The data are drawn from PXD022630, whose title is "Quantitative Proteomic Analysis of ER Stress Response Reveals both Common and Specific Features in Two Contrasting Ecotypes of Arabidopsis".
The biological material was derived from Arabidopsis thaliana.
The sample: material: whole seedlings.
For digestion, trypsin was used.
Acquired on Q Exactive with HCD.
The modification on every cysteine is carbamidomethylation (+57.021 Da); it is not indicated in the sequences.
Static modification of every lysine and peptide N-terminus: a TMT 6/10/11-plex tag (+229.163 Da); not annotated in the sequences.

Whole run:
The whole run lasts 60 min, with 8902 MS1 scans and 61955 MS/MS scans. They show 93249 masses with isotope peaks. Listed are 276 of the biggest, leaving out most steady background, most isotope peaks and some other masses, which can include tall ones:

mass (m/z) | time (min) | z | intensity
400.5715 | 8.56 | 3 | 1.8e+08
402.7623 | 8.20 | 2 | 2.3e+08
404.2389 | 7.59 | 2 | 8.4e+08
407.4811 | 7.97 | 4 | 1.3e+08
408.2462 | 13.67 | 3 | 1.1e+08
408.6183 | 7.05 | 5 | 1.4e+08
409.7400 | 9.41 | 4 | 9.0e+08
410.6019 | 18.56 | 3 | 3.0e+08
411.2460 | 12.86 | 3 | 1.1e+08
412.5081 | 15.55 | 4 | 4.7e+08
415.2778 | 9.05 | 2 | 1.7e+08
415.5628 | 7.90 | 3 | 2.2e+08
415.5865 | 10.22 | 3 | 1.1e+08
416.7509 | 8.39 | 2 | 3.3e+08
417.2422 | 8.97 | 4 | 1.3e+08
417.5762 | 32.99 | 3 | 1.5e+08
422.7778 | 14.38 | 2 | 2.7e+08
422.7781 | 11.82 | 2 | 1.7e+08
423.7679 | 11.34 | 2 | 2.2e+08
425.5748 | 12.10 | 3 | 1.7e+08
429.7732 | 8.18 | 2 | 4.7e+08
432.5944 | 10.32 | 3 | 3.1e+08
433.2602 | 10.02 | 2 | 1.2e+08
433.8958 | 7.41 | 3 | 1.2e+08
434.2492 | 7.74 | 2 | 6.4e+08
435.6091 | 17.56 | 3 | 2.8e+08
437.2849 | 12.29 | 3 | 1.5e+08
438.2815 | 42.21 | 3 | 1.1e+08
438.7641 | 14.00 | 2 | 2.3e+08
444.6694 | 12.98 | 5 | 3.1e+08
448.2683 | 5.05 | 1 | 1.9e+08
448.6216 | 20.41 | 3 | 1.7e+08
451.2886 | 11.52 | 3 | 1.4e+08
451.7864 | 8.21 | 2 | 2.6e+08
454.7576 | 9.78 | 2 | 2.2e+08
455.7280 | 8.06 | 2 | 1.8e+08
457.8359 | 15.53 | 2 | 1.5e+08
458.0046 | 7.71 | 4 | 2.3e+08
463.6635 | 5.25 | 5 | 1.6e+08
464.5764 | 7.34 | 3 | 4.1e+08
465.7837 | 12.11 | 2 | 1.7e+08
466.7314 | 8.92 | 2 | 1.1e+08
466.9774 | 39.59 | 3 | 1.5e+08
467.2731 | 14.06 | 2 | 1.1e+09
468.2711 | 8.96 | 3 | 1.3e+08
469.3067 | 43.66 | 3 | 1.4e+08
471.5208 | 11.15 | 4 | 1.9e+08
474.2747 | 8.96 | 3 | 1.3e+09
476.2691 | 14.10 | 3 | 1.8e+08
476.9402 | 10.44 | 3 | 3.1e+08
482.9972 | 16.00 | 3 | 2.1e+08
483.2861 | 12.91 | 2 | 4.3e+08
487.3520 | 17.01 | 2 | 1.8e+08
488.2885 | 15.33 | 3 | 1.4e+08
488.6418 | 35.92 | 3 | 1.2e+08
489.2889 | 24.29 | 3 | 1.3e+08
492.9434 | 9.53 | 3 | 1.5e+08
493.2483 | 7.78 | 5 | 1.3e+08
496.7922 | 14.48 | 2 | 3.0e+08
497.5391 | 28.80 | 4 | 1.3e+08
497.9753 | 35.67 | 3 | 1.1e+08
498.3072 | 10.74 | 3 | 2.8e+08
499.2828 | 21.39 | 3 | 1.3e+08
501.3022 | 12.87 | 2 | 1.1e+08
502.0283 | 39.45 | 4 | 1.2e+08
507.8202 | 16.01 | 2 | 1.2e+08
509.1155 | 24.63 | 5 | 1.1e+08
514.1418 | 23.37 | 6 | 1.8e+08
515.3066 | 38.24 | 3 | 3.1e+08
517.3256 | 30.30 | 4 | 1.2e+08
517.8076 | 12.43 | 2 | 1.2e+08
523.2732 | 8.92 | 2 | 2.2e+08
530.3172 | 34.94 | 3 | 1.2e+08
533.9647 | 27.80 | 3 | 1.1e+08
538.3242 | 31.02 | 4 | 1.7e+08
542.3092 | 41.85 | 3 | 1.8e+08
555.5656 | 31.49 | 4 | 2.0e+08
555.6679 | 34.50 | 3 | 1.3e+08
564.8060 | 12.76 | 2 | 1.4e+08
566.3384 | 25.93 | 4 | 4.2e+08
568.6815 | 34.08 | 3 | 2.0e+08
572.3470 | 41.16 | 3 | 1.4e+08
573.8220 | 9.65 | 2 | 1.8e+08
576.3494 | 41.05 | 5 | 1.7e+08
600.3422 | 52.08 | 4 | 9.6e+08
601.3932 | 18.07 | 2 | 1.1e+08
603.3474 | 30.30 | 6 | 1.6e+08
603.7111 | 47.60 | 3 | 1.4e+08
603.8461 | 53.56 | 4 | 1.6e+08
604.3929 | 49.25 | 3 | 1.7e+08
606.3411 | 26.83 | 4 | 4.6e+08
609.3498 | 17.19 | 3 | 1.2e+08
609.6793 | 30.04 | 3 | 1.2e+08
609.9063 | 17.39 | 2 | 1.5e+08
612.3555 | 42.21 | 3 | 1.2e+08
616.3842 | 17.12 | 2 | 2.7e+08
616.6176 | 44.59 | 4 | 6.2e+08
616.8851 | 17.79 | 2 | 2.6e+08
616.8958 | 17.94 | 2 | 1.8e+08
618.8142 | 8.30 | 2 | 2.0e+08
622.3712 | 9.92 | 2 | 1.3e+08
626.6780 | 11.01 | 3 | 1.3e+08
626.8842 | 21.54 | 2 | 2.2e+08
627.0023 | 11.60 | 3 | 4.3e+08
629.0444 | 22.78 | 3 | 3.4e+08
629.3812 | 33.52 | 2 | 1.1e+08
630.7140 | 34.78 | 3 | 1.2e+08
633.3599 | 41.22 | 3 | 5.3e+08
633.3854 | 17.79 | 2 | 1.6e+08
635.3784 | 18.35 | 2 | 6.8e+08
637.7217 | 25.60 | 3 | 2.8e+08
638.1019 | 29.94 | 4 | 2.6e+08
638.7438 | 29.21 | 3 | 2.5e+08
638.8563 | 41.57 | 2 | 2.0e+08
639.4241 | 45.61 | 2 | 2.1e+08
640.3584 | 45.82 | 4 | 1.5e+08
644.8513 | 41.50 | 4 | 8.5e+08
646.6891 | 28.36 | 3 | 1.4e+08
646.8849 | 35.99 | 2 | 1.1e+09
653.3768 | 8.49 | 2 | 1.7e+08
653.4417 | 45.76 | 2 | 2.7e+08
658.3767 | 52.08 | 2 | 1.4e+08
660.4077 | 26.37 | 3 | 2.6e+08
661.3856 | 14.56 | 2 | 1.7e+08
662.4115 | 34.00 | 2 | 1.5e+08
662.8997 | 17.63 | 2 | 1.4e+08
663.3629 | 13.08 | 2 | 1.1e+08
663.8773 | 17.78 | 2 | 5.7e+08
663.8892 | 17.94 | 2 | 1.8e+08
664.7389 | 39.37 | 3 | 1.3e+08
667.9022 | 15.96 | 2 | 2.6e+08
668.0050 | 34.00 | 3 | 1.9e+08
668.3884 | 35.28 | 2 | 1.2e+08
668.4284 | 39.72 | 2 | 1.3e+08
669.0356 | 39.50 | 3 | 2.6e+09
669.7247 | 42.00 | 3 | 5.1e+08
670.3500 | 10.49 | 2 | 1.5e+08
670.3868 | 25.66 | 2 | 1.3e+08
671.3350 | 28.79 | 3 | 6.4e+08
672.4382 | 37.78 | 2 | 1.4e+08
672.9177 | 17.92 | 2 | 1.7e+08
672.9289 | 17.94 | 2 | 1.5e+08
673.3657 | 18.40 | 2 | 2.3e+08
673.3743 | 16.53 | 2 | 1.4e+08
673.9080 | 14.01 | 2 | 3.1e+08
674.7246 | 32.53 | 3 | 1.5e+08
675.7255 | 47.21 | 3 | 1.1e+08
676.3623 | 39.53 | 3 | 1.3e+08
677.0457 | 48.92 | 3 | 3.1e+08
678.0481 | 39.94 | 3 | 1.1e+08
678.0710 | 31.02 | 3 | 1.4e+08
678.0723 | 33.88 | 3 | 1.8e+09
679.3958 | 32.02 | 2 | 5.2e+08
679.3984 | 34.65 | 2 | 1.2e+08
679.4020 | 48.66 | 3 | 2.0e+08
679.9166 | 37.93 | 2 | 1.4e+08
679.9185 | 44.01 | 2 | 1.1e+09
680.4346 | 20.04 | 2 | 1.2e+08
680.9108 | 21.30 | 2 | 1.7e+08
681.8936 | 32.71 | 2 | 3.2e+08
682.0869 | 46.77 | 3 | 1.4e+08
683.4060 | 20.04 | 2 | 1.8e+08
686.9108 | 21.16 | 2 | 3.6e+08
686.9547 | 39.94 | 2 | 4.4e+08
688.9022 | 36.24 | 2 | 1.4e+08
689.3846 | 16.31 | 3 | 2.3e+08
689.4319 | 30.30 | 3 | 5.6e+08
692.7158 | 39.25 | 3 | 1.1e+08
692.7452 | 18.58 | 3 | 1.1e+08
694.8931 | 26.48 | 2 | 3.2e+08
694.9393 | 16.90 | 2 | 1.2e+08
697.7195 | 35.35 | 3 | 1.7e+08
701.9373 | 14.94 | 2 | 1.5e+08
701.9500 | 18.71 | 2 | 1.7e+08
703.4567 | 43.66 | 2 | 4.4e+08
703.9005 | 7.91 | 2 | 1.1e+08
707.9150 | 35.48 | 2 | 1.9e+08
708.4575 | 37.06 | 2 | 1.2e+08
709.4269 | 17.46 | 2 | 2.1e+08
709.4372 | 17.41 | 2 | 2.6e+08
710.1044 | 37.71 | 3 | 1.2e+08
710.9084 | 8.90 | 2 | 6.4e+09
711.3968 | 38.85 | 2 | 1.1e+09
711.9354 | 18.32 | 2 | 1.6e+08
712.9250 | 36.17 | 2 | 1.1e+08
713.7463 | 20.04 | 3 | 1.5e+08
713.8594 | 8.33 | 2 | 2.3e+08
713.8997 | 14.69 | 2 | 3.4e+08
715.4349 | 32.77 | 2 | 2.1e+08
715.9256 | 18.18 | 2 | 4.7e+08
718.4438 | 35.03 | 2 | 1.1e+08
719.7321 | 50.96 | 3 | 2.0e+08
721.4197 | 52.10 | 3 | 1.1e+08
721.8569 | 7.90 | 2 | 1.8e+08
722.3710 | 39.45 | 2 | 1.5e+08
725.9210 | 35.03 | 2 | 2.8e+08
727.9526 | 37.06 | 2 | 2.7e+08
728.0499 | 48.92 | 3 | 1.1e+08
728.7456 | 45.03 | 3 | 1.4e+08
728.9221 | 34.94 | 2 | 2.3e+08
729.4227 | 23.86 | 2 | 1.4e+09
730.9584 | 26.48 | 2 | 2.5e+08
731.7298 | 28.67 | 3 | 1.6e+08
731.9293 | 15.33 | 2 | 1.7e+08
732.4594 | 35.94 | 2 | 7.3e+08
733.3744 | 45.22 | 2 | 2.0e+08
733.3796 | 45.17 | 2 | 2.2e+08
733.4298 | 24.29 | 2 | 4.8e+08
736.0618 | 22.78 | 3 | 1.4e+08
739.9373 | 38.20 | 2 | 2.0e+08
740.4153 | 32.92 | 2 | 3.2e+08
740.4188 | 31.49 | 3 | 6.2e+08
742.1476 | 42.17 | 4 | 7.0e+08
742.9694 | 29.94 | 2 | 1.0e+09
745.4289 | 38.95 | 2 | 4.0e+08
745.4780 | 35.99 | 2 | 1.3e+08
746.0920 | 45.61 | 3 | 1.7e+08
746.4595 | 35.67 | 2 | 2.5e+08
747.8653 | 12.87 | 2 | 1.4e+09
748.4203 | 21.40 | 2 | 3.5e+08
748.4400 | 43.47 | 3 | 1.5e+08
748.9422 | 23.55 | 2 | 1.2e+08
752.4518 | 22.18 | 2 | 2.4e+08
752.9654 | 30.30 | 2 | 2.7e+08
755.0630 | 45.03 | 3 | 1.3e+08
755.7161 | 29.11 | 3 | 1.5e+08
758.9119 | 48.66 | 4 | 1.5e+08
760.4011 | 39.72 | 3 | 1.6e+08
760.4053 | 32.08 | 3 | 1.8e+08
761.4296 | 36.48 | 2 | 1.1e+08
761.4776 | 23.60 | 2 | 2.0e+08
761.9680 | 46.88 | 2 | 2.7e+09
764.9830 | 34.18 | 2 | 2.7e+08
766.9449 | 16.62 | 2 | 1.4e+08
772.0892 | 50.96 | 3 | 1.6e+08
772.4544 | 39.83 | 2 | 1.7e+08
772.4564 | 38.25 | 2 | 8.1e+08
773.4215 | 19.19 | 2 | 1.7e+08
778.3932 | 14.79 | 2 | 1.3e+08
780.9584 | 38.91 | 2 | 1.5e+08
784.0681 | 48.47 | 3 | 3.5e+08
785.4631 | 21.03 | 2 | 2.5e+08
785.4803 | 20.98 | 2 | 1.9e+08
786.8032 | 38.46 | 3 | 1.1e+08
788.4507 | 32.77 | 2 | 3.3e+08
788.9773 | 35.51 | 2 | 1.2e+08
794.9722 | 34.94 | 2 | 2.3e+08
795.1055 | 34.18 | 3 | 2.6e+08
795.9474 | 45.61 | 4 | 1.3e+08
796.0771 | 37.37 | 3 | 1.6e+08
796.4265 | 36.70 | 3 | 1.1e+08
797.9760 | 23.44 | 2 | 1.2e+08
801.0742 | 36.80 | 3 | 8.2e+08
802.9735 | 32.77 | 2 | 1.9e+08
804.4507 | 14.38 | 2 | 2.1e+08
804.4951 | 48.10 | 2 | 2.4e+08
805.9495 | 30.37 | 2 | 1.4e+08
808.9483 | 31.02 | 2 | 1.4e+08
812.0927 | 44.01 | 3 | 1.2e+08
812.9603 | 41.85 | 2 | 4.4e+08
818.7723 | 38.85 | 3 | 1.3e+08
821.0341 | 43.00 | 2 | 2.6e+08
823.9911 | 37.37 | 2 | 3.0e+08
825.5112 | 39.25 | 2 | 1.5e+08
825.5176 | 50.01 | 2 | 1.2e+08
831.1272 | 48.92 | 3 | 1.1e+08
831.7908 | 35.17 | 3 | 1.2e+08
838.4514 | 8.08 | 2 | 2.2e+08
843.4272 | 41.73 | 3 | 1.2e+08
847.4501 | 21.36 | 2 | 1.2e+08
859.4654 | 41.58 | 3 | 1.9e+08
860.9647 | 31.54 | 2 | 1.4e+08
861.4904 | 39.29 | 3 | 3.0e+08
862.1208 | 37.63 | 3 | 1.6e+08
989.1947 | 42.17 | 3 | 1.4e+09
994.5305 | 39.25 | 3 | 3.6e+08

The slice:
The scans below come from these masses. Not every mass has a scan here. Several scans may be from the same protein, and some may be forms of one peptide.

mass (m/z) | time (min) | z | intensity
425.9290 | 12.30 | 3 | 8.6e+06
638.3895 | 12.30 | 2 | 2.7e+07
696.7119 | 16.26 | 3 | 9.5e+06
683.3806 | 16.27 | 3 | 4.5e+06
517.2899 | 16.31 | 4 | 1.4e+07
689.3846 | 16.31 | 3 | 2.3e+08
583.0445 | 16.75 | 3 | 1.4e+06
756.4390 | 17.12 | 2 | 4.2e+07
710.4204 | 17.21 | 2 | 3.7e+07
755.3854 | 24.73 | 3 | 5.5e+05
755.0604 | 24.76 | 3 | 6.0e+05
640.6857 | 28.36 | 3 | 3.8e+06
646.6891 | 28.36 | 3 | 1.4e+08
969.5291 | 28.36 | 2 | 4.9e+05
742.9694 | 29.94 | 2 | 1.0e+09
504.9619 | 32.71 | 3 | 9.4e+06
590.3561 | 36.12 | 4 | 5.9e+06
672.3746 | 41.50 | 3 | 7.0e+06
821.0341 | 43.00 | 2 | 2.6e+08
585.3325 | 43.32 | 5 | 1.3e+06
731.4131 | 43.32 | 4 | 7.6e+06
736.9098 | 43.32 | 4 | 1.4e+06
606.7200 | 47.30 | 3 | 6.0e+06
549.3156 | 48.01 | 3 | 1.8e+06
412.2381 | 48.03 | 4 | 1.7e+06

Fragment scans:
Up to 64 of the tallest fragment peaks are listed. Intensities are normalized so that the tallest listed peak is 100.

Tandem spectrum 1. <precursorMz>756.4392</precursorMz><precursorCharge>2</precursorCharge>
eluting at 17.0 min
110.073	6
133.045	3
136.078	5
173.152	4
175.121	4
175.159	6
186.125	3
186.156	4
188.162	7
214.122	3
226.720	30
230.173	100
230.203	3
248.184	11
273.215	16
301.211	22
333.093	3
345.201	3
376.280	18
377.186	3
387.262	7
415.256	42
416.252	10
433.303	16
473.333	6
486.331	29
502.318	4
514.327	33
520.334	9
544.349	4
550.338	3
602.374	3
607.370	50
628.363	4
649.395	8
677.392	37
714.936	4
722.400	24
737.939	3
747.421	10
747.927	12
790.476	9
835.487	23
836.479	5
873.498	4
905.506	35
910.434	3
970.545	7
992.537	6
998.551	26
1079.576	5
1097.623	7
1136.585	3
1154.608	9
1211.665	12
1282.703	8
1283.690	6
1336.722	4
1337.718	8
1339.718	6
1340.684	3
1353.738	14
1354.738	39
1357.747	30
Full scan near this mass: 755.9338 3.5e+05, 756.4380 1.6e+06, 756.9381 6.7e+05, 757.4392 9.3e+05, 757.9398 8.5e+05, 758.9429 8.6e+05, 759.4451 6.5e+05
ID: ANVYLDSSGK (confidence 0.99)
Protein: ACT domain-containing protein ACR11 (ACR11, Q9FZ47)
Explained peaks: 136.08 imm. Y | 186.13 int NV-CO | 214.12 int NV | 230.17 cleaved tag | 273.22 a1 | 301.21 b1 | 376.28 y1 | 377.19 int NVY | 387.26 a2 | 415.26 b2 | 416.25 b2 M+1 | 433.30 y2 | 486.33 a3 | 502.32 y3-H2O | 514.33 b3 | 520.33 y3 | 607.37 y4 | 649.40 a4 | 677.39 b4 | 722.40 y5 | 747.93 precursor-NH3++ | 790.48 b5 | 835.49 y6 | 836.48 y6 M+1 | 905.51 b6 | 992.54 b7 | 998.55 y7 | 1079.58 b8 | 1097.62 y8 | 1136.59 b9 | 1211.67 y9

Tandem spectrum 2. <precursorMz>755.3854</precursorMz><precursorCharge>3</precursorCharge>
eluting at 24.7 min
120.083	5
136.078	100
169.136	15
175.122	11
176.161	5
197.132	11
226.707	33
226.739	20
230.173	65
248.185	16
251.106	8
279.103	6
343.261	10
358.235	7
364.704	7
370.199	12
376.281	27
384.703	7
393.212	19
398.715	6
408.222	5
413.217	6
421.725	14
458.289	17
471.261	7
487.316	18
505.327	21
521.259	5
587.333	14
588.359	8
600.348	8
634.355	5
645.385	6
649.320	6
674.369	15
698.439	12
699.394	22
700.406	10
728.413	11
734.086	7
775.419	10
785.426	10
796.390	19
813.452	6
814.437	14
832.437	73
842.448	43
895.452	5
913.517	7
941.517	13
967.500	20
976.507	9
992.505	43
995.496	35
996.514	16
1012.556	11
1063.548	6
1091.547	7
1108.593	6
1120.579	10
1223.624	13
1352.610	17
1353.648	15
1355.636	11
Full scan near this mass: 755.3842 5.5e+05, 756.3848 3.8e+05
ID: QQNQGGVAMGAPVFQGGMTR with an M+1 precursor (confidence 0.90)
Protein: Protein PLANT CADMIUM RESISTANCE 2 (PCR2, Q9LQU4)
Explained peaks: 120.08 imm. F | 175.12 y1 | 230.17 cleaved tag | 358.24 b1 | 521.26 y5 | 600.35 b3 | 649.32 y6 | 785.43 b5 | 796.39 y7 | 842.45 b6 | 895.45 y8 | 913.52 a7 | 941.52 b7 | 992.51 y9 | 1012.56 b8 | 1063.55 y10 | 1120.58 y11

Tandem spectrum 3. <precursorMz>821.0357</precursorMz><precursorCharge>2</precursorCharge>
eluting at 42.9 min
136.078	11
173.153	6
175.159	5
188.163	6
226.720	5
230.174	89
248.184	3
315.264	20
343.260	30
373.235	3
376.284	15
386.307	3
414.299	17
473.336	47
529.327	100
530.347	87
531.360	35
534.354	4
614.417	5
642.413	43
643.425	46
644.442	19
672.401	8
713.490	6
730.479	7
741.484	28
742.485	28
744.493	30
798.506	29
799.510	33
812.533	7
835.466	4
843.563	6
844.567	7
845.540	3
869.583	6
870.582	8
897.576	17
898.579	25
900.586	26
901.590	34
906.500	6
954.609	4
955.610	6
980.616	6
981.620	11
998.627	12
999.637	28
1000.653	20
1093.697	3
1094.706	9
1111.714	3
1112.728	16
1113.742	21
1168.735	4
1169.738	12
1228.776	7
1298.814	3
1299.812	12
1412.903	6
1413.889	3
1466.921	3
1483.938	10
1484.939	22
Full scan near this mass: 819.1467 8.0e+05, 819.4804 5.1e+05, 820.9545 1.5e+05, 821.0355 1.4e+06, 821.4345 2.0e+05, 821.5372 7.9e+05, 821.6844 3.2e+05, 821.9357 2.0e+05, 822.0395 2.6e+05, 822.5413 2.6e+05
ID: LADLVGVTLGPK (confidence 0.99)
Protein: Chaperonin 60 subunit beta 1, chloroplastic (CPN60B1, P21240) (or a close relative)
Explained peaks: 230.17 cleaved tag | 315.26 a1 | 343.26 b1 | 376.28 y1 | 386.31 a2 | 414.30 b2 | 473.34 y2 | 529.33 b3 | 614.42 a4 | 642.41 b4 | 713.49 a5 | 741.48 b5 | 744.49 y5 | 798.51 b6 | 843.56 y6 | 869.58 a7 | 897.58 b7 | 900.59 y7 | 980.62 b8-H2O | 998.63 b8 | 1093.70 b9-H2O | 1111.71 b9 | 1168.74 b10 | 1298.81 y11
Looks chimeric with: NISQYAIM(+15.99)AIGM(+15.99)QVEDHQFDPVASK (4+, m/z 821.43): 534.35 y3 | 672.40 b4 | 730.48 y5 | 835.47 b5 | 906.50 b6

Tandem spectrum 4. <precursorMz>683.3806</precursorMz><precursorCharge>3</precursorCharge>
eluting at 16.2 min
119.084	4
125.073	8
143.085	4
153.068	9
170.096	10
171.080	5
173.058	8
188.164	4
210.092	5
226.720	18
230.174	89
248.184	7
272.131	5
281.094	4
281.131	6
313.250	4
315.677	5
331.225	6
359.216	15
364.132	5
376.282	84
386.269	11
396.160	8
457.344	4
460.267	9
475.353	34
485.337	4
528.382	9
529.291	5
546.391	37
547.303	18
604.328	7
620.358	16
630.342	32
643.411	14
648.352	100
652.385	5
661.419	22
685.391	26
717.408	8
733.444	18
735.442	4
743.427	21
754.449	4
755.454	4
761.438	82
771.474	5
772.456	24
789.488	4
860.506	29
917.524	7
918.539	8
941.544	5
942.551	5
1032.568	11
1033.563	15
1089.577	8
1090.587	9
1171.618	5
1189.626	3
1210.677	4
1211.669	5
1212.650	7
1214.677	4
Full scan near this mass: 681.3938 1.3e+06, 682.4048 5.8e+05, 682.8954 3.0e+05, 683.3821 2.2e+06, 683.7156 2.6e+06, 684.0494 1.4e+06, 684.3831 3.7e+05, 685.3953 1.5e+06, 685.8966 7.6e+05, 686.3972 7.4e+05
ID: ETSTIVGDGSTQD(-18.01)AVK (confidence 0.45); else ETSTIVGDGST(-18.01)QDAVK (confidence 0.25); else ETSTIVGDGS(-18.01)TQDAVK (confidence 0.10)
Protein: Chaperonin 60 subunit beta 1, chloroplastic (CPN60B1, P21240)
Explained peaks (top candidate): 173.06 int GD | 230.17 cleaved tag | 272.13 int VGD | 331.23 a1 | 359.22 b1 | 376.28 y1 | 457.34 y2-H2O | 460.27 b2 | 475.35 y2 | 528.38 y3-H2O | 529.29 b3-H2O | 546.39 y3 | 547.30 b3 | 620.36 a4 | 630.34 b4-H2O | 643.41 y4 | 648.35 b4 | 733.44 a5 | 743.43 b5-H2O | 754.45 y5-NH3 | 761.44 b5 | 771.47 y5 | 860.51 b6 | 917.52 b7 | 918.54 b7 M+1 | 941.54 y7-H2O | 942.55 y7-H2O M+1 | 1032.57 b8 | 1089.58 b9 | 1090.59 b9 M+1 | 1171.62 y10-NH3

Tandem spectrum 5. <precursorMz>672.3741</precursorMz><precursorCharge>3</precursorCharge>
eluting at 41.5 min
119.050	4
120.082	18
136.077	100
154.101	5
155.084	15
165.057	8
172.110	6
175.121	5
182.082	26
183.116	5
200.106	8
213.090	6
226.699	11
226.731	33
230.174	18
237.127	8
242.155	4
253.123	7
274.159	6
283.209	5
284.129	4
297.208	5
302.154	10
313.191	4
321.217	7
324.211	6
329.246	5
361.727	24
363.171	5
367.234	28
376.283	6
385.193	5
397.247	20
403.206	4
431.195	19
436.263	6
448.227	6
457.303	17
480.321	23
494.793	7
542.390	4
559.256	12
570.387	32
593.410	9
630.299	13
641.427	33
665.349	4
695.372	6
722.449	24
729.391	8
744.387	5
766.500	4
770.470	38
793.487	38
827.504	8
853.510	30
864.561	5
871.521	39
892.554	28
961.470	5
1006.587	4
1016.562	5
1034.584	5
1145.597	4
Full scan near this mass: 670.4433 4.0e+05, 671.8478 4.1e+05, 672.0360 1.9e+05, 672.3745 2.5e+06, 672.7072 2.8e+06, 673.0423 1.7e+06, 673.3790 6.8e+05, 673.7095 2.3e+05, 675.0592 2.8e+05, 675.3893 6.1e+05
ID: HILEAVPGFEQAIQAY (confidence 0.99)
Protein: Eukaryotic translation initiation factor 3 subunit K (TIF3K1, Q9SZA3)
Explained peaks: 120.08 imm. F | 136.08 imm. Y | 155.08 int PG | 172.11 int QA-CO | 182.08 y1 | 200.11 int QA | 230.17 cleaved tag | 242.16 int IQ | 253.12 y2 | 297.21 b3++ | 302.15 int PGF | 313.19 int QAI | 361.73 b4++ | 363.17 y3-H2O | 367.23 b1 | 397.25 b5++ | 431.20 int PGFE | 480.32 b2 | 559.26 int PGFEQ | 593.41 b3 | 630.30 int PGFEQA | 722.45 b4 | 793.49 b5 | 864.56 a6 | 892.55 b6

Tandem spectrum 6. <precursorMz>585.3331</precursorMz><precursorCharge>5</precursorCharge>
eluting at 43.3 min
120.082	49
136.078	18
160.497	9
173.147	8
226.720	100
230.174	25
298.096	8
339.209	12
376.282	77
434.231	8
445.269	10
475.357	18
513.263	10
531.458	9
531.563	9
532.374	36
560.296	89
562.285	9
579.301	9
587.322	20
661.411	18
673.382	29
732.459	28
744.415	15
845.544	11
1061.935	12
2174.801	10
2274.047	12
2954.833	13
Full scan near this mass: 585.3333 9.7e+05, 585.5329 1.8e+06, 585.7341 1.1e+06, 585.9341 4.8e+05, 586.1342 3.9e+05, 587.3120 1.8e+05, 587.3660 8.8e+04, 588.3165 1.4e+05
ID: TNDLAGDGTTTSVVLAQGFIAEGVK (confidence 0.90)
Protein: Chaperonin 60 subunit beta 1, chloroplastic (CPN60B1, P21240) (or a close relative)
Explained peaks: 120.08 imm. F | 230.17 cleaved tag | 376.28 y1 | 445.27 b2 | 475.36 y2 | 532.37 y3 | 560.30 b3 | 661.41 y4 | 673.38 b4 | 732.46 y5 | 744.42 b5 | 845.54 y6

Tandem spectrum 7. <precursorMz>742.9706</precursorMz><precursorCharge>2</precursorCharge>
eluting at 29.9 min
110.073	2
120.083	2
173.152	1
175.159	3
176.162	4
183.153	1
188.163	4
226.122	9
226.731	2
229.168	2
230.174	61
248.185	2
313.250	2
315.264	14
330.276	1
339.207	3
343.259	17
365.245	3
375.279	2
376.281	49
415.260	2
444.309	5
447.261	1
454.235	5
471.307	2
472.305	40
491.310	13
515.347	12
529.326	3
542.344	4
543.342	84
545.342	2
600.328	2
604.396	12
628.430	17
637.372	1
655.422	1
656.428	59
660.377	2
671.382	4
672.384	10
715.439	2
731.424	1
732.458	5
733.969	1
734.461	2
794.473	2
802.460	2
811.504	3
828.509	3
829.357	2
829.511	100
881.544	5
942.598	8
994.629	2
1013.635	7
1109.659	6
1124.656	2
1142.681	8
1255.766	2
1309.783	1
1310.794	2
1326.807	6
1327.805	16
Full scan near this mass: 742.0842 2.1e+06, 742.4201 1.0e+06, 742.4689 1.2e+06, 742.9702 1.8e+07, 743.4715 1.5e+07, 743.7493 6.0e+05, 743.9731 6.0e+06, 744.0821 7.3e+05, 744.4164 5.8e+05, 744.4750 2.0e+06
ID: IEAIPQIDK (confidence 0.99)
Protein: Glutathione S-transferase class-mu 26 kDa isozyme (P08515, Schistosoma japonicum)
Explained peaks: 226.12 int PQ | 230.17 cleaved tag | 315.26 a1 | 339.21 int IPQ | 343.26 b1 | 376.28 y1 | 415.26 y5++ | 444.31 a2 | 454.24 int PQID | 472.31 b2 | 491.31 y2 | 515.35 a3 | 543.34 b3 | 604.40 y3 | 628.43 a4 | 656.43 b4 | 732.46 y4 | 733.97 precursor-H2O++ | 734.46 precursor-NH3++ | 811.50 y5-H2O | 829.51 y5 | 881.54 b6 | 942.60 y6 | 994.63 b7 | 1013.64 y7 | 1109.66 b8 | 1142.68 y8

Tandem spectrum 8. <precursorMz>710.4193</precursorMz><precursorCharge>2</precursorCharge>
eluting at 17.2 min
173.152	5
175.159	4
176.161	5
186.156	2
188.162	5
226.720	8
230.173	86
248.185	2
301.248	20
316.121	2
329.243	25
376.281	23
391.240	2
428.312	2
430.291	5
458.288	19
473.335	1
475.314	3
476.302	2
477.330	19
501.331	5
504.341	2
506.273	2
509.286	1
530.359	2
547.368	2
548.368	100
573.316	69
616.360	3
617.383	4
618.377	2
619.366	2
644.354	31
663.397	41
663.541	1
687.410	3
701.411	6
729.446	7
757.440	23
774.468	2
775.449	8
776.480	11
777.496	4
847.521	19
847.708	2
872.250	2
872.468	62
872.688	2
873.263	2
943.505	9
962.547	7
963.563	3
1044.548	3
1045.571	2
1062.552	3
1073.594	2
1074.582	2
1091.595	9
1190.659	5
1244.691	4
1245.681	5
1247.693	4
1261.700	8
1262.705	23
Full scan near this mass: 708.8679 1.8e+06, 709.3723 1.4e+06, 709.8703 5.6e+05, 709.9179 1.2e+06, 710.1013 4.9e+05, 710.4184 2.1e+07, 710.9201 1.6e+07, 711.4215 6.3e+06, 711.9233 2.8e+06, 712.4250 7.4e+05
ID: VEDALN(+0.98)ATK (confidence 0.99)
Protein: Chaperonin 60 subunit beta 1, chloroplastic (CPN60B1, P21240) (or a close relative)
Explained peaks: 230.17 cleaved tag | 301.25 a1 | 316.12 int EDA | 329.24 b1 | 376.28 y1 | 430.29 a2 | 458.29 b2 | 477.33 y2 | 530.36 y3-H2O | 548.37 y3 | 573.32 b3 | 616.36 a4 | 644.35 b4 | 663.40 y4 | 701.41 precursor-H2O++ | 729.45 a5 | 757.44 b5 | 776.48 y5 | 777.50 y5 M+1 | 847.52 y6 | 872.47 b6 | 943.51 b7 | 962.55 y7 | 963.56 y7 M+1 | 1044.55 b8 | 1091.60 y8

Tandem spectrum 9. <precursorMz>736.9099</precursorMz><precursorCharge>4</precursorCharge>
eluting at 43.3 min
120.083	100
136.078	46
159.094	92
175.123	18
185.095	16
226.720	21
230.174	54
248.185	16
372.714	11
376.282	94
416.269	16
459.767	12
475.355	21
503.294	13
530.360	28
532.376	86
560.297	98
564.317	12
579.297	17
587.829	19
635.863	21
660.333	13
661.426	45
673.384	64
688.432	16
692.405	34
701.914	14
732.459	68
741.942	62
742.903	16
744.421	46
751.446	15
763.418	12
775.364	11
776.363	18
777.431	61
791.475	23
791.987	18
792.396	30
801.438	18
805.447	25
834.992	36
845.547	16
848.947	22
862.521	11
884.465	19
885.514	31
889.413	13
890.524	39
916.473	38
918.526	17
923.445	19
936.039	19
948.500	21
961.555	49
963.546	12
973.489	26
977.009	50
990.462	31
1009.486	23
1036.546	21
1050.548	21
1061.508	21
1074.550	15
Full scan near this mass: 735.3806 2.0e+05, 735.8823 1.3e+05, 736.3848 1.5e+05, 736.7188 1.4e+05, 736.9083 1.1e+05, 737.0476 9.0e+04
ID: none found

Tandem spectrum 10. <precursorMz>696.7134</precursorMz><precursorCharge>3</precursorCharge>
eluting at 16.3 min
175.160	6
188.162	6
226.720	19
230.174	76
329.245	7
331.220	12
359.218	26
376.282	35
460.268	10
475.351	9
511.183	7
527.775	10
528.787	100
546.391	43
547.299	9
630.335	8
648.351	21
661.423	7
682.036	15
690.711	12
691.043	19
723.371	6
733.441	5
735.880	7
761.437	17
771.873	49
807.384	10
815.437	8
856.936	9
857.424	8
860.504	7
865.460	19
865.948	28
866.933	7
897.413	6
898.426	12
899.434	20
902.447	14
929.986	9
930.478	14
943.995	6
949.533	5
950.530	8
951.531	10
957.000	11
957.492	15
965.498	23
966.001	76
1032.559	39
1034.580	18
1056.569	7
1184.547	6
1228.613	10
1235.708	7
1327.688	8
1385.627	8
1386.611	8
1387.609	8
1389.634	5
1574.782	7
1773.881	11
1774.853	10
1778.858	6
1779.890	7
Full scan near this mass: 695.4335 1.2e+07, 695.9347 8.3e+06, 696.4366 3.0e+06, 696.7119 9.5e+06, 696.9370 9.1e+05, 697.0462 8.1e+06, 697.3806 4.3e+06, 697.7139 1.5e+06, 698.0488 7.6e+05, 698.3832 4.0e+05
ID: unknown

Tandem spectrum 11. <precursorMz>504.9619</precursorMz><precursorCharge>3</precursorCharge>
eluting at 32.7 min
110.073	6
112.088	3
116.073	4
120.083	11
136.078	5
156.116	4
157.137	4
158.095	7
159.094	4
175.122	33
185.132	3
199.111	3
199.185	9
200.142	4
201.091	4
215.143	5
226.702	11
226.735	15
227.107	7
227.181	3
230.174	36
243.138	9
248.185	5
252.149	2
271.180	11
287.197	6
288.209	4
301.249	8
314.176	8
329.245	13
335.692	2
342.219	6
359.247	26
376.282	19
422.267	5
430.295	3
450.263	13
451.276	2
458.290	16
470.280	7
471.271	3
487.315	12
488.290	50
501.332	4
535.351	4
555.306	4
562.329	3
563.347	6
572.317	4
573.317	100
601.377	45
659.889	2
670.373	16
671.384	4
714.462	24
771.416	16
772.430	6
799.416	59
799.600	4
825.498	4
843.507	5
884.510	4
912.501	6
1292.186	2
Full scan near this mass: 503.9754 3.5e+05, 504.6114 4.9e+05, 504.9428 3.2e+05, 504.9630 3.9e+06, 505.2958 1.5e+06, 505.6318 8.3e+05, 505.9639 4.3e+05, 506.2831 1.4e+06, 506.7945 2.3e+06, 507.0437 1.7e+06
ID: VEDPELLEAIR (confidence 0.99)
Protein: ACT domain-containing protein ACR11 (ACR11, Q9FZ47)
Explained peaks: 112.09 imm. R-NH3 | 157.14 int AI-CO | 158.10 y1-NH3 | 175.12 y1 | 185.13 int AI | 199.11 int PE-CO | 199.19 int LL-CO | 201.09 int EA | 215.14 int EL-CO | 227.11 int PE | 227.18 int LL | 230.17 cleaved tag | 243.14 int EL | 271.18 y2-NH3 | 288.21 y2 | 301.25 a1 | 314.18 int LEA | 329.25 b1 | 342.22 y3-NH3 | 359.25 y3 | 430.30 a2 | 458.29 b2 | 470.28 y4-H2O | 488.29 y4 | 555.31 b3-H2O | 573.32 b3 | 601.38 y5 | 670.37 b4 | 671.38 b4 M+1 | 714.46 y6 | 771.42 a5 | 772.43 a5 M+1 | 799.42 b5 | 825.50 y7-H2O | 843.51 y7 | 884.51 a6 | 912.50 b6

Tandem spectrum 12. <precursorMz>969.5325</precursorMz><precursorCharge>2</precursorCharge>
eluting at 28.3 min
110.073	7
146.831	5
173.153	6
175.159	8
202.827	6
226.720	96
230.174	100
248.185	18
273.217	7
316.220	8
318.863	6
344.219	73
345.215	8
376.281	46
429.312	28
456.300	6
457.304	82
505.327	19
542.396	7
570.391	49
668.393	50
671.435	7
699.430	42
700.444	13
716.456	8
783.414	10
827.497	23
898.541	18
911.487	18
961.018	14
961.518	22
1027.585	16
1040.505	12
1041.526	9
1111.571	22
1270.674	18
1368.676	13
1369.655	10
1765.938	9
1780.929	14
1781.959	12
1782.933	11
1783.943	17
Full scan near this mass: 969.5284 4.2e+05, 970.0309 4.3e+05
ID: NLIEQAEQDYEK (confidence 0.99)
Protein: Chaperonin 60 subunit beta 1, chloroplastic (CPN60B1, P21240) (or a close relative)
Explained peaks: 230.17 cleaved tag | 316.22 a1 | 344.22 b1 | 376.28 y1 | 429.31 a2 | 457.30 b2 | 505.33 y2 | 542.40 a3 | 570.39 b3 | 668.39 y3 | 671.44 a4 | 699.43 b4 | 700.44 b4 M+1 | 783.41 y4 | 827.50 b5 | 898.54 b6 | 911.49 y5 | 961.02 precursor-NH3++ | 961.52 precursor-NH3++ M+1 | 1027.59 b7 | 1040.51 y6 | 1041.53 y6 M+1 | 1111.57 y7 | 1270.67 b9 | 1368.68 y9

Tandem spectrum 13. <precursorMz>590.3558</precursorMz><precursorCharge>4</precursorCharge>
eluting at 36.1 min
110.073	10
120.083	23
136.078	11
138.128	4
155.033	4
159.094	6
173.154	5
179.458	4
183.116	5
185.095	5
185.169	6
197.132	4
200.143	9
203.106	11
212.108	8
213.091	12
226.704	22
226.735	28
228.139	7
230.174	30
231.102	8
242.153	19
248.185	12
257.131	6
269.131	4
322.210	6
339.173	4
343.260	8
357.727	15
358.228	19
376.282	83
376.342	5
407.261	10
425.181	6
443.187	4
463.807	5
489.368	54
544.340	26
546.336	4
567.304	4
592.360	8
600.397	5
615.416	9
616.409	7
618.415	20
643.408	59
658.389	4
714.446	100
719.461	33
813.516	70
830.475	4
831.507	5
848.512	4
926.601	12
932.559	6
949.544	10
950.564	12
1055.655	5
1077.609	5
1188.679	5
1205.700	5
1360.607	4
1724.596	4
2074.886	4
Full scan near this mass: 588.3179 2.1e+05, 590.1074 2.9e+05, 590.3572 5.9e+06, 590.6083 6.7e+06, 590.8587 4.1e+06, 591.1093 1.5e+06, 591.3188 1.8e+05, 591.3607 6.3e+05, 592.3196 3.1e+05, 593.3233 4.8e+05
ID: LSGGVAVIQVGAQTETELK (confidence 0.99)
Protein: Chaperonin 60 subunit beta 1, chloroplastic (CPN60B1, P21240) (or a close relative)
Explained peaks: 200.14 int QV-CO | 203.11 int TE-CO | 213.09 int TE-H2O | 228.14 int QV | 230.17 cleaved tag | 231.10 int TE | 242.15 int IQ | 257.13 int GAQ | 343.26 b1 | 376.28 y1 | 489.37 y2 | 544.34 b4 | 600.40 y3-H2O | 615.42 a5 | 618.42 y3 | 643.41 b5 | 714.45 b6 | 719.46 y4 | 813.52 b7 | 848.51 y5 | 926.60 b8 | 1077.61 y7

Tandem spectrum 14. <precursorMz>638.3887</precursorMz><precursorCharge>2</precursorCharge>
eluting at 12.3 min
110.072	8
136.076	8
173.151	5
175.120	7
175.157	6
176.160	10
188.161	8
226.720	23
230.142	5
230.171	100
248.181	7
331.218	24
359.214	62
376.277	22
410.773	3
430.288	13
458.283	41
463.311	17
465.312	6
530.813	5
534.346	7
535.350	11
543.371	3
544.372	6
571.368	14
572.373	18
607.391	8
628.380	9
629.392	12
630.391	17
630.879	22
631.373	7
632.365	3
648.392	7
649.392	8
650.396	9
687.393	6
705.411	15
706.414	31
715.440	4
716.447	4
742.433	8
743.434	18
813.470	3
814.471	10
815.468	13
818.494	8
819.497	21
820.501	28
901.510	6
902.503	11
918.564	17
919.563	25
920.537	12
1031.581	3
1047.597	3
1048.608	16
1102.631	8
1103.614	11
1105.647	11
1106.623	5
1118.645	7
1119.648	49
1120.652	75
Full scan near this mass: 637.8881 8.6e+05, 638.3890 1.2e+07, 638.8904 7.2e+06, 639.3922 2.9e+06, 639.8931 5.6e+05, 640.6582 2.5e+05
ID: EVLGNASK (confidence 0.90)
Protein: Chaperonin 60 subunit beta 1, chloroplastic (CPN60B1, P21240) (or a close relative)
Explained peaks: 230.17 cleaved tag | 331.22 a1 | 359.21 b1 | 376.28 y1 | 430.29 a2 | 458.28 b2 | 463.31 y2 | 534.35 y3 | 543.37 a3 | 571.37 b3 | 648.39 y4 | 705.41 y5 | 742.43 b5 | 813.47 b6 | 818.49 y6

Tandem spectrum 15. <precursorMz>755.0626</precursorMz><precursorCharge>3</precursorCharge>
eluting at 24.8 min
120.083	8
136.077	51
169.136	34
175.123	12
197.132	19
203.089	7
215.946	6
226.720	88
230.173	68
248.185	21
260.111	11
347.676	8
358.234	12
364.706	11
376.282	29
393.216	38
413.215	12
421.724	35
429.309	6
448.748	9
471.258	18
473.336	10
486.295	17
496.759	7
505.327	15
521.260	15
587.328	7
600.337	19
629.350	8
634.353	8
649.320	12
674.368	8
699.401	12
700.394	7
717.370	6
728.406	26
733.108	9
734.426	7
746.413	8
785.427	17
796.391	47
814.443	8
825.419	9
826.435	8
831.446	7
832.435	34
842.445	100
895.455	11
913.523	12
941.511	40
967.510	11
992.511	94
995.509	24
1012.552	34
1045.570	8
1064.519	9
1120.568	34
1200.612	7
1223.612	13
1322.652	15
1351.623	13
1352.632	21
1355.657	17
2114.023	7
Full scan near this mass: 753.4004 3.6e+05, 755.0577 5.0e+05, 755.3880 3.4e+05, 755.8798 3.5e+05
ID: QQNQGGVAMGAPVFQGGMTR (confidence 0.99)
Protein: Protein PLANT CADMIUM RESISTANCE 2 (PCR2, Q9LQU4)
Explained peaks: 120.08 imm. F | 169.14 int PV-CO | 175.12 y1 | 197.13 int PV | 203.09 int AM | 230.17 cleaved tag | 260.11 int AMG | 358.23 b1 | 486.30 b2 | 496.76 y9++ | 521.26 y5 | 600.34 b3 | 649.32 y6 | 728.41 b4 | 785.43 b5 | 796.39 y7 | 814.44 a6 | 825.42 b6-NH3 | 826.44 b6-NH3 M+1 | 832.44 y17++ | 842.45 b6 | 895.46 y8 | 913.52 a7 | 941.51 b7 | 992.51 y9 | 995.51 b8-NH3 | 1012.55 b8 | 1120.57 y11 | 1200.61 b10 | 1322.65 y13

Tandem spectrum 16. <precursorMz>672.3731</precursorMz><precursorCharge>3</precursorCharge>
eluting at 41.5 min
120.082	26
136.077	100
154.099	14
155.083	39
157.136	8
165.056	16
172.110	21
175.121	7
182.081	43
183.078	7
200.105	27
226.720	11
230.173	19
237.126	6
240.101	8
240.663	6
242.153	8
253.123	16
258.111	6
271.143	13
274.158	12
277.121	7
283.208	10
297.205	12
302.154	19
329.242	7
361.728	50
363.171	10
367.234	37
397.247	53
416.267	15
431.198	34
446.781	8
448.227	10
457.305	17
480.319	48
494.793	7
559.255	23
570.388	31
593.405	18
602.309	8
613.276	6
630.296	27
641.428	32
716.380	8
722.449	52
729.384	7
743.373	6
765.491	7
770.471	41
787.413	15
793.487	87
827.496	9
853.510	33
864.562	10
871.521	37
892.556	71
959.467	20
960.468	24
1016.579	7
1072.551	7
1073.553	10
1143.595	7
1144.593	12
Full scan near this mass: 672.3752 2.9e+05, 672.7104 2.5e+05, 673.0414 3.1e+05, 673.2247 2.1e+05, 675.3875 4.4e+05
Same precursor as scan 5 and at about the same time. Recurring here: scan 5's b3++, b4, b4++, b5, b5++, b6, y1 and y2.
ID: HILEAVPGFEQAIQAY (confidence 0.99)
Protein: Eukaryotic translation initiation factor 3 subunit K (TIF3K1, Q9SZA3)
Explained peaks: 120.08 imm. F | 136.08 imm. Y | 155.08 int PG | 172.11 int QA-CO | 182.08 y1 | 200.11 int QA | 230.17 cleaved tag | 240.10 int EQ-H2O | 240.66 b2++ | 242.15 int IQ | 253.12 y2 | 258.11 int EQ | 277.12 int FE | 297.21 b3++ | 302.15 int PGF | 361.73 b4++ | 363.17 y3-H2O | 367.23 b1 | 397.25 b5++ | 431.20 int PGFE | 446.78 b6++ | 480.32 b2 | 559.26 int PGFEQ | 593.41 b3 | 630.30 int PGFEQA | 722.45 b4 | 765.49 a5 | 793.49 b5 | 864.56 a6 | 892.56 b6

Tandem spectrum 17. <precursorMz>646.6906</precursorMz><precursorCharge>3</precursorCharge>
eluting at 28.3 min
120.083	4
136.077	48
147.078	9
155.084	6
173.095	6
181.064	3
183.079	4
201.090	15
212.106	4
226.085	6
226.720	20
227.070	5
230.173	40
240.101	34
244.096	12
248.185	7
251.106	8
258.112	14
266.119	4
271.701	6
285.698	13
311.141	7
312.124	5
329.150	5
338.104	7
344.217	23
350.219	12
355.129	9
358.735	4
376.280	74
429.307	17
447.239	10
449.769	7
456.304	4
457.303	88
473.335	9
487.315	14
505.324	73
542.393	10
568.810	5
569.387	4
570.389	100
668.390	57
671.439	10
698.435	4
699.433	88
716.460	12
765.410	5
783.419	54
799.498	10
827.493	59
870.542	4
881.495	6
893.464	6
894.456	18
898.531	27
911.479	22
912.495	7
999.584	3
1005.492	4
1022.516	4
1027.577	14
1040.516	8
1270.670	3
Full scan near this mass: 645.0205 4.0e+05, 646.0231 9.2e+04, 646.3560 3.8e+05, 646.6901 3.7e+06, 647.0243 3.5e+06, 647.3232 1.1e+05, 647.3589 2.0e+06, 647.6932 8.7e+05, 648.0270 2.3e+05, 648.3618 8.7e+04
Same neutral mass as scan 12, in a different charge state and at about the same time. The peaks in common include that scan's b7, b9, y1, y2, y3, y4, y5 and y6.
ID: NLIEQAEQDYEK (confidence 0.99)
Protein: Chaperonin 60 subunit beta 1, chloroplastic (CPN60B1, P21240) (or a close relative)
Explained peaks: 136.08 imm. Y | 173.10 int AE-CO | 183.08 int AE-H2O | 201.09 int AE | 230.17 cleaved tag | 240.10 int EQ-H2O | 244.10 int QD | 258.11 int EQ | 311.14 int EQA-H2O | 329.15 int EQA | 344.22 b1 | 376.28 y1 | 429.31 a2 | 447.24 y5-H2O++ | 457.30 b2 | 487.32 y2-H2O | 505.32 y2 | 542.39 a3 | 570.39 b3 | 668.39 y3 | 671.44 a4 | 699.43 b4 | 765.41 y4-H2O | 783.42 y4 | 799.50 a5 | 827.49 b5 | 870.54 a6 | 893.46 y5-H2O | 894.46 y5-NH3 | 898.53 b6 | 911.48 y5 | 912.50 y5 M+1 | 999.58 a7 | 1022.52 y6-H2O | 1027.58 b7 | 1040.52 y6 | 1270.67 b9

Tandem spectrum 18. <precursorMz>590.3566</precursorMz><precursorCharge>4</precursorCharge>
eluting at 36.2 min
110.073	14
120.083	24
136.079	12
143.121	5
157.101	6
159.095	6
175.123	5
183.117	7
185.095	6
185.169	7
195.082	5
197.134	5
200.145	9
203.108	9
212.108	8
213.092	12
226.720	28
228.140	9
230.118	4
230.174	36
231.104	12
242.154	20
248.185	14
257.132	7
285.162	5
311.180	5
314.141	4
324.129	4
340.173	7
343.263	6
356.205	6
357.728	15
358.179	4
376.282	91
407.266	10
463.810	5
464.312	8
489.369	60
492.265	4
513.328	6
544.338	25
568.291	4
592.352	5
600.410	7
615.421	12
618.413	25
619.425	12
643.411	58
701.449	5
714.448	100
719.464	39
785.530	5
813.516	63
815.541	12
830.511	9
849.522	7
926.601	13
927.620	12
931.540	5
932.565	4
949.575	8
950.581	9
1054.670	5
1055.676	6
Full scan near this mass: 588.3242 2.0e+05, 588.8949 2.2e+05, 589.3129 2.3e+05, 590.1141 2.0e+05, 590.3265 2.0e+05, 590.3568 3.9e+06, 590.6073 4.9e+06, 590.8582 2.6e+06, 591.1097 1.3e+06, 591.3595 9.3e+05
The same precursor as scan 13 and at about the same time. Recurring here: scan 13's b5, b6, b7, b8, y1, y2, y3 and y4.
ID: LSGGVAVIQVGAQTETELK (confidence 0.99)
Protein: Chaperonin 60 subunit beta 1, chloroplastic (CPN60B1, P21240) (or a close relative)
Explained peaks: 157.10 int GV | 200.15 int QV-CO | 203.11 int TE-CO | 212.11 int QT-H2O | 213.09 int TE-H2O | 228.14 int QV | 230.12 int QT | 230.17 cleaved tag | 231.10 int TE | 242.15 int IQ | 257.13 int GAQ | 285.16 int QVG | 343.26 b1 | 356.21 int QVGA | 358.18 int GAQT | 376.28 y1 | 489.37 y2 | 544.34 b4 | 600.41 y3-H2O | 615.42 a5 | 618.41 y3 | 619.43 y3 M+1 | 643.41 b5 | 701.45 y4-H2O | 714.45 b6 | 719.46 y4 | 785.53 a7 | 813.52 b7 | 830.51 y5-H2O | 926.60 b8 | 931.54 y6-H2O | 949.58 y6 | 950.58 y6 M+1 | 1054.67 b9

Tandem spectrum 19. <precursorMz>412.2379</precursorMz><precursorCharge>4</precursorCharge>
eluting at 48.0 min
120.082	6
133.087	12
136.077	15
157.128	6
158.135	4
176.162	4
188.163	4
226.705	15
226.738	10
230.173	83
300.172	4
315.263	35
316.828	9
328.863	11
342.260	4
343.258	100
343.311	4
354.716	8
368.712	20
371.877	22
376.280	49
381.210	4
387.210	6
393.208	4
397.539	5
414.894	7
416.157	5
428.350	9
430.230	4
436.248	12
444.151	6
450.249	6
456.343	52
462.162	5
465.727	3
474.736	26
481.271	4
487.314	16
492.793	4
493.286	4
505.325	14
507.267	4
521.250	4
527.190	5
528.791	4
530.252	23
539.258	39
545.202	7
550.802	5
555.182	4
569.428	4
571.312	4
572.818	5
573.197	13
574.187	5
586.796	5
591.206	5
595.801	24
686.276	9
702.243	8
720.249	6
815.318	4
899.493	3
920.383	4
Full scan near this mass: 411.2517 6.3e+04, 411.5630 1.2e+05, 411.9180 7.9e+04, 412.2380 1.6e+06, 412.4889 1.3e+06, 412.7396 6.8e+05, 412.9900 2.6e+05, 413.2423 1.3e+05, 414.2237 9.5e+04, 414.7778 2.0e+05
ID: LLLEYLEEK plus a calcium ion in place of two protons (+37.947 Da), site not determined (confidence 0.90)
Protein: Glutathione S-transferase class-mu 26 kDa isozyme (P08515, Schistosoma japonicum)
Explained peaks: 136.08 imm. Y | 230.17 cleaved tag | 315.26 a1 | 343.26 b1 | 376.28 y1 | 428.35 a2 | 444.15 int LE(+37.95)Y | 456.34 b2 | 487.31 y2-H2O | 505.33 y2 | 530.25 y6-H2O++ | 539.26 y6++ | 569.43 b3 | 573.20 int E(+37.95)YLE | 586.80 y7-H2O++ | 595.80 y7++ | 899.49 b5

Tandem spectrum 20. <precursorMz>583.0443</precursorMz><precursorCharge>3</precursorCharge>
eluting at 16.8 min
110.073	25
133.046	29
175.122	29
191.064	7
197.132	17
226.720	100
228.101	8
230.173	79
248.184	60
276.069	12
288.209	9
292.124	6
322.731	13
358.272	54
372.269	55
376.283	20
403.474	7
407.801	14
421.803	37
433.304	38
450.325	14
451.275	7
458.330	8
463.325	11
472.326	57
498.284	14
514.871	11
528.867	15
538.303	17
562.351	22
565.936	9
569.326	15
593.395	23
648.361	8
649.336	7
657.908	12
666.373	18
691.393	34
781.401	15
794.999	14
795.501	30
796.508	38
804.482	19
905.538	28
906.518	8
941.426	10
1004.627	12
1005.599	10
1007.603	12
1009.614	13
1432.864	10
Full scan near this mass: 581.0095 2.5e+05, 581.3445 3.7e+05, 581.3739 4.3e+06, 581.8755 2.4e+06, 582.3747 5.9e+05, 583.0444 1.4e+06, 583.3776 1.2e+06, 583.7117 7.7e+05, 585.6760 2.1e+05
ID: KGVVTLEEGK (confidence 0.99)
Protein: Chaperonin 60 subunit beta 1, chloroplastic (CPN60B1, P21240) (or a close relative)
Explained peaks: 230.17 cleaved tag | 322.73 b2++ | 358.27 y1-H2O | 372.27 b3++ | 376.28 y1 | 421.80 b4++ | 433.30 y2 | 463.33 b5-H2O++ | 472.33 b5++ | 528.87 b6++ | 562.35 y3 | 593.40 b7++ | 657.91 b8++ | 691.39 y4 | 804.48 y5 | 905.54 y6

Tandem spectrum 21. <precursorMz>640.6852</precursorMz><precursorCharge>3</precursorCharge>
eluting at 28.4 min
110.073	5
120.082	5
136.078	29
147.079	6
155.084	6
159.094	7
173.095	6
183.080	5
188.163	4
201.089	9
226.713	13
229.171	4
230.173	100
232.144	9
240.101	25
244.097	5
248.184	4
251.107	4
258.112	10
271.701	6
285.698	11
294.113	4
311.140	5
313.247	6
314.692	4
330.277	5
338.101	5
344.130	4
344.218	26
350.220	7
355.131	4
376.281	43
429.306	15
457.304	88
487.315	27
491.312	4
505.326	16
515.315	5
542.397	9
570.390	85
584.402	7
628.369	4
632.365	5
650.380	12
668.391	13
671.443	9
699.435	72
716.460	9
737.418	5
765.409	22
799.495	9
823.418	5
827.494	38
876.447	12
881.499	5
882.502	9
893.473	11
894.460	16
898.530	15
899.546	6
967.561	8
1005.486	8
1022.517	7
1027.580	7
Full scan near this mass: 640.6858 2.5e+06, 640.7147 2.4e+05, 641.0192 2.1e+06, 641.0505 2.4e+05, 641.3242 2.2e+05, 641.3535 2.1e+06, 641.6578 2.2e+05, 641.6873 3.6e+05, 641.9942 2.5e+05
ID: no confident match

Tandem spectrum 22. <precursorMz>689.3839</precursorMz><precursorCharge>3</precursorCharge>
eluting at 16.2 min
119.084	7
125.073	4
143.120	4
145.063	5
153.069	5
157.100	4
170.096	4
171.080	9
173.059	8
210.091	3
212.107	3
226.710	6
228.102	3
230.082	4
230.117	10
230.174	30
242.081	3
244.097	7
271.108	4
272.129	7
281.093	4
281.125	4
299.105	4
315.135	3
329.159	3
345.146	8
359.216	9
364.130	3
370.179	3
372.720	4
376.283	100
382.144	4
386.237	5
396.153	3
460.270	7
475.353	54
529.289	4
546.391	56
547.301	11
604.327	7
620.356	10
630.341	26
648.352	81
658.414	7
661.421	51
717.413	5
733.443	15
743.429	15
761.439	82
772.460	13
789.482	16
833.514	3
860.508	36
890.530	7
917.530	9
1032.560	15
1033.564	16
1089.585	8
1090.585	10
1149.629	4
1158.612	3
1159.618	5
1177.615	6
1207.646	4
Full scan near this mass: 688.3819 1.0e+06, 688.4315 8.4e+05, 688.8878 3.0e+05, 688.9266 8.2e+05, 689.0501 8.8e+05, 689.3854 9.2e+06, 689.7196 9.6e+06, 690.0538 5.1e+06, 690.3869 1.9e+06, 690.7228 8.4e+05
ID: ETSTIVGDGSTQDAVK (confidence 0.99)
Protein: Chaperonin 60 subunit beta 1, chloroplastic (CPN60B1, P21240)
Explained peaks: 145.06 int GS | 157.10 int VG | 173.06 int GD | 212.11 int TQ-H2O | 230.08 int GDG | 230.12 int TQ | 230.17 cleaved tag | 244.10 int QD | 272.13 int VGD | 315.14 int QDA | 345.15 int TQD | 359.22 b1 | 376.28 y1 | 386.24 y5-H2O++ | 460.27 b2 | 475.35 y2 | 529.29 b3-H2O | 546.39 y3 | 547.30 b3 | 620.36 a4 | 630.34 b4-H2O | 648.35 b4 | 661.42 y4 | 733.44 a5 | 743.43 b5-H2O | 761.44 b5 | 772.46 y5-NH3 | 789.48 y5 | 860.51 b6 | 890.53 y6 | 917.53 b7 | 1032.56 b8 | 1033.56 precursor++ | 1089.59 b9 | 1090.59 b9 M+1 | 1158.61 b10-H2O

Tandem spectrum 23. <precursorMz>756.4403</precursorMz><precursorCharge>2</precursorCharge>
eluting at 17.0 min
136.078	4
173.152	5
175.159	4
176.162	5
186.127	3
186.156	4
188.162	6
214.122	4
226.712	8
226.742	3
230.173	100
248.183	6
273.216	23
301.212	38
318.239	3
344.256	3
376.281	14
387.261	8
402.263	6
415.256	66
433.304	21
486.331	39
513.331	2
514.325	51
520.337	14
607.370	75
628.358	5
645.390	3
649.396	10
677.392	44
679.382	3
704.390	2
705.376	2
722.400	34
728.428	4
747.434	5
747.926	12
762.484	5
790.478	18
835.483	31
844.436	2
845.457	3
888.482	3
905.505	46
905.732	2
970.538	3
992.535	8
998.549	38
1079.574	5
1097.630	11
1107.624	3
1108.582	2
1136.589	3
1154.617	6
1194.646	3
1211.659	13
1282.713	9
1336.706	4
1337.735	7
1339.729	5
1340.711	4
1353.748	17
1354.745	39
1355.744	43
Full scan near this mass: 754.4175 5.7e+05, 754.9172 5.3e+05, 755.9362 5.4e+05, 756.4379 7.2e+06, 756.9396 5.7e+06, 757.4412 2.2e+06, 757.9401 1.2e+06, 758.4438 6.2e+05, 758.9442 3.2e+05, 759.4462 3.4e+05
The same precursor as scan 1 and at about the same time. Recurring here: that scan's y2, y3, y4, y5, y6, y7, y8 and y9.
ID: ANVYLDSSGK (confidence 0.99)
Protein: ACT domain-containing protein ACR11 (ACR11, Q9FZ47)
Explained peaks: 136.08 imm. Y | 186.13 int NV-CO | 214.12 int NV | 230.17 cleaved tag | 273.22 a1 | 301.21 b1 | 376.28 y1 | 387.26 a2 | 415.26 b2 | 433.30 y2 | 486.33 a3 | 514.33 b3 | 520.34 y3 | 607.37 y4 | 649.40 a4 | 677.39 b4 | 704.39 y5-H2O | 705.38 y5-NH3 | 722.40 y5 | 747.43 precursor-H2O++ | 747.93 precursor-NH3++ | 762.48 a5 | 790.48 b5 | 835.48 y6 | 888.48 b6-NH3 | 905.51 b6 | 992.54 b7 | 998.55 y7 | 1079.57 b8 | 1097.63 y8 | 1136.59 b9 | 1194.65 y9-NH3 | 1211.66 y9

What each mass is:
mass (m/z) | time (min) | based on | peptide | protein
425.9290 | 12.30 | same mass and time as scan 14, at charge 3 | EVLGNASK | CPN60B1 (or a close relative)
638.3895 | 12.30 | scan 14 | EVLGNASK | CPN60B1 (or a close relative)
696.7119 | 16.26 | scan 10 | unlabelled | -
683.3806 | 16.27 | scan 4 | ETSTIVGDGSTQD(-18.01)AVK (site uncertain) | CPN60B1
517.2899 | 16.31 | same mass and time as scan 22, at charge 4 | ETSTIVGDGSTQDAVK | CPN60B1
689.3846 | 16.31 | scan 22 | ETSTIVGDGSTQDAVK | CPN60B1
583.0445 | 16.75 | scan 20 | KGVVTLEEGK | CPN60B1 (or a close relative)
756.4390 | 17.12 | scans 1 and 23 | ANVYLDSSGK | ACR11
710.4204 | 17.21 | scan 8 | VEDALN(+0.98)ATK | CPN60B1 (or a close relative)
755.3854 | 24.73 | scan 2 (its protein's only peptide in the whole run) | QQNQGGVAMGAPVFQGGMTR with an M+1 precursor | PCR2 (rests on one peptide)
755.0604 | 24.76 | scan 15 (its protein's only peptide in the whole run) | QQNQGGVAMGAPVFQGGMTR | PCR2 (rests on one peptide)
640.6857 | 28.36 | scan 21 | unlabelled | -
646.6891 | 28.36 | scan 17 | NLIEQAEQDYEK | CPN60B1 (or a close relative)
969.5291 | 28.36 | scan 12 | NLIEQAEQDYEK | CPN60B1 (or a close relative)
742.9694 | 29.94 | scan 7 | IEAIPQIDK | Glutathione S-transferase class-mu 26 kDa isozyme (P08515)
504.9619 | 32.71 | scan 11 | VEDPELLEAIR | ACR11
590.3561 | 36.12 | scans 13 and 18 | LSGGVAVIQVGAQTETELK | CPN60B1 (or a close relative)
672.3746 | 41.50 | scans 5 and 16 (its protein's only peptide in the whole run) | HILEAVPGFEQAIQAY | TIF3K1 (rests on one peptide)
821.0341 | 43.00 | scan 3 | LADLVGVTLGPK | CPN60B1 (or a close relative)
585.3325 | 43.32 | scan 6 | TNDLAGDGTTTSVVLAQGFIAEGVK | CPN60B1 (or a close relative)
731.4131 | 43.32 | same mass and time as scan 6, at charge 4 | TNDLAGDGTTTSVVLAQGFIAEGVK | CPN60B1 (or a close relative)
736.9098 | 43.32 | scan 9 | unlabelled | -
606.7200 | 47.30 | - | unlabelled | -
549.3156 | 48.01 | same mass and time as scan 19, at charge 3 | LLLEYLEEK with a calcium ion in place of two protons (+37.947 Da); the site is not settled | Glutathione S-transferase class-mu 26 kDa isozyme (P08515)
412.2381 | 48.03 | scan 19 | LLLEYLEEK, carrying a calcium ion in place of two protons (+37.947 Da) at an undetermined site | Glutathione S-transferase class-mu 26 kDa isozyme (P08515)

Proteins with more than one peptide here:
- Scans 1, 11 and 23: 2 peptides of ACT domain-containing protein ACR11 (ACR11, Q9FZ47). These scans cover residues 127-136 and 151-161 of its 290 residues.
- Scans 3, 4, 6, 8, 12, 13, 14, 17, 18, 20 and 22: 8 peptides of Chaperonin 60 subunit beta 1, chloroplastic (CPN60B1, P21240). These scans cover residues 78-89, 136-160, 226-235, 369-376, 382-397, 405-416, 426-444 and 450-458 of its 600 residues. 7 of the peptides could also come from a close relative.
- Scans 7 and 19: 2 peptides of Glutathione S-transferase class-mu 26 kDa isozyme (P08515, Schistosoma japonicum). These scans cover residues 19-27 and 183-191 of its 218 residues.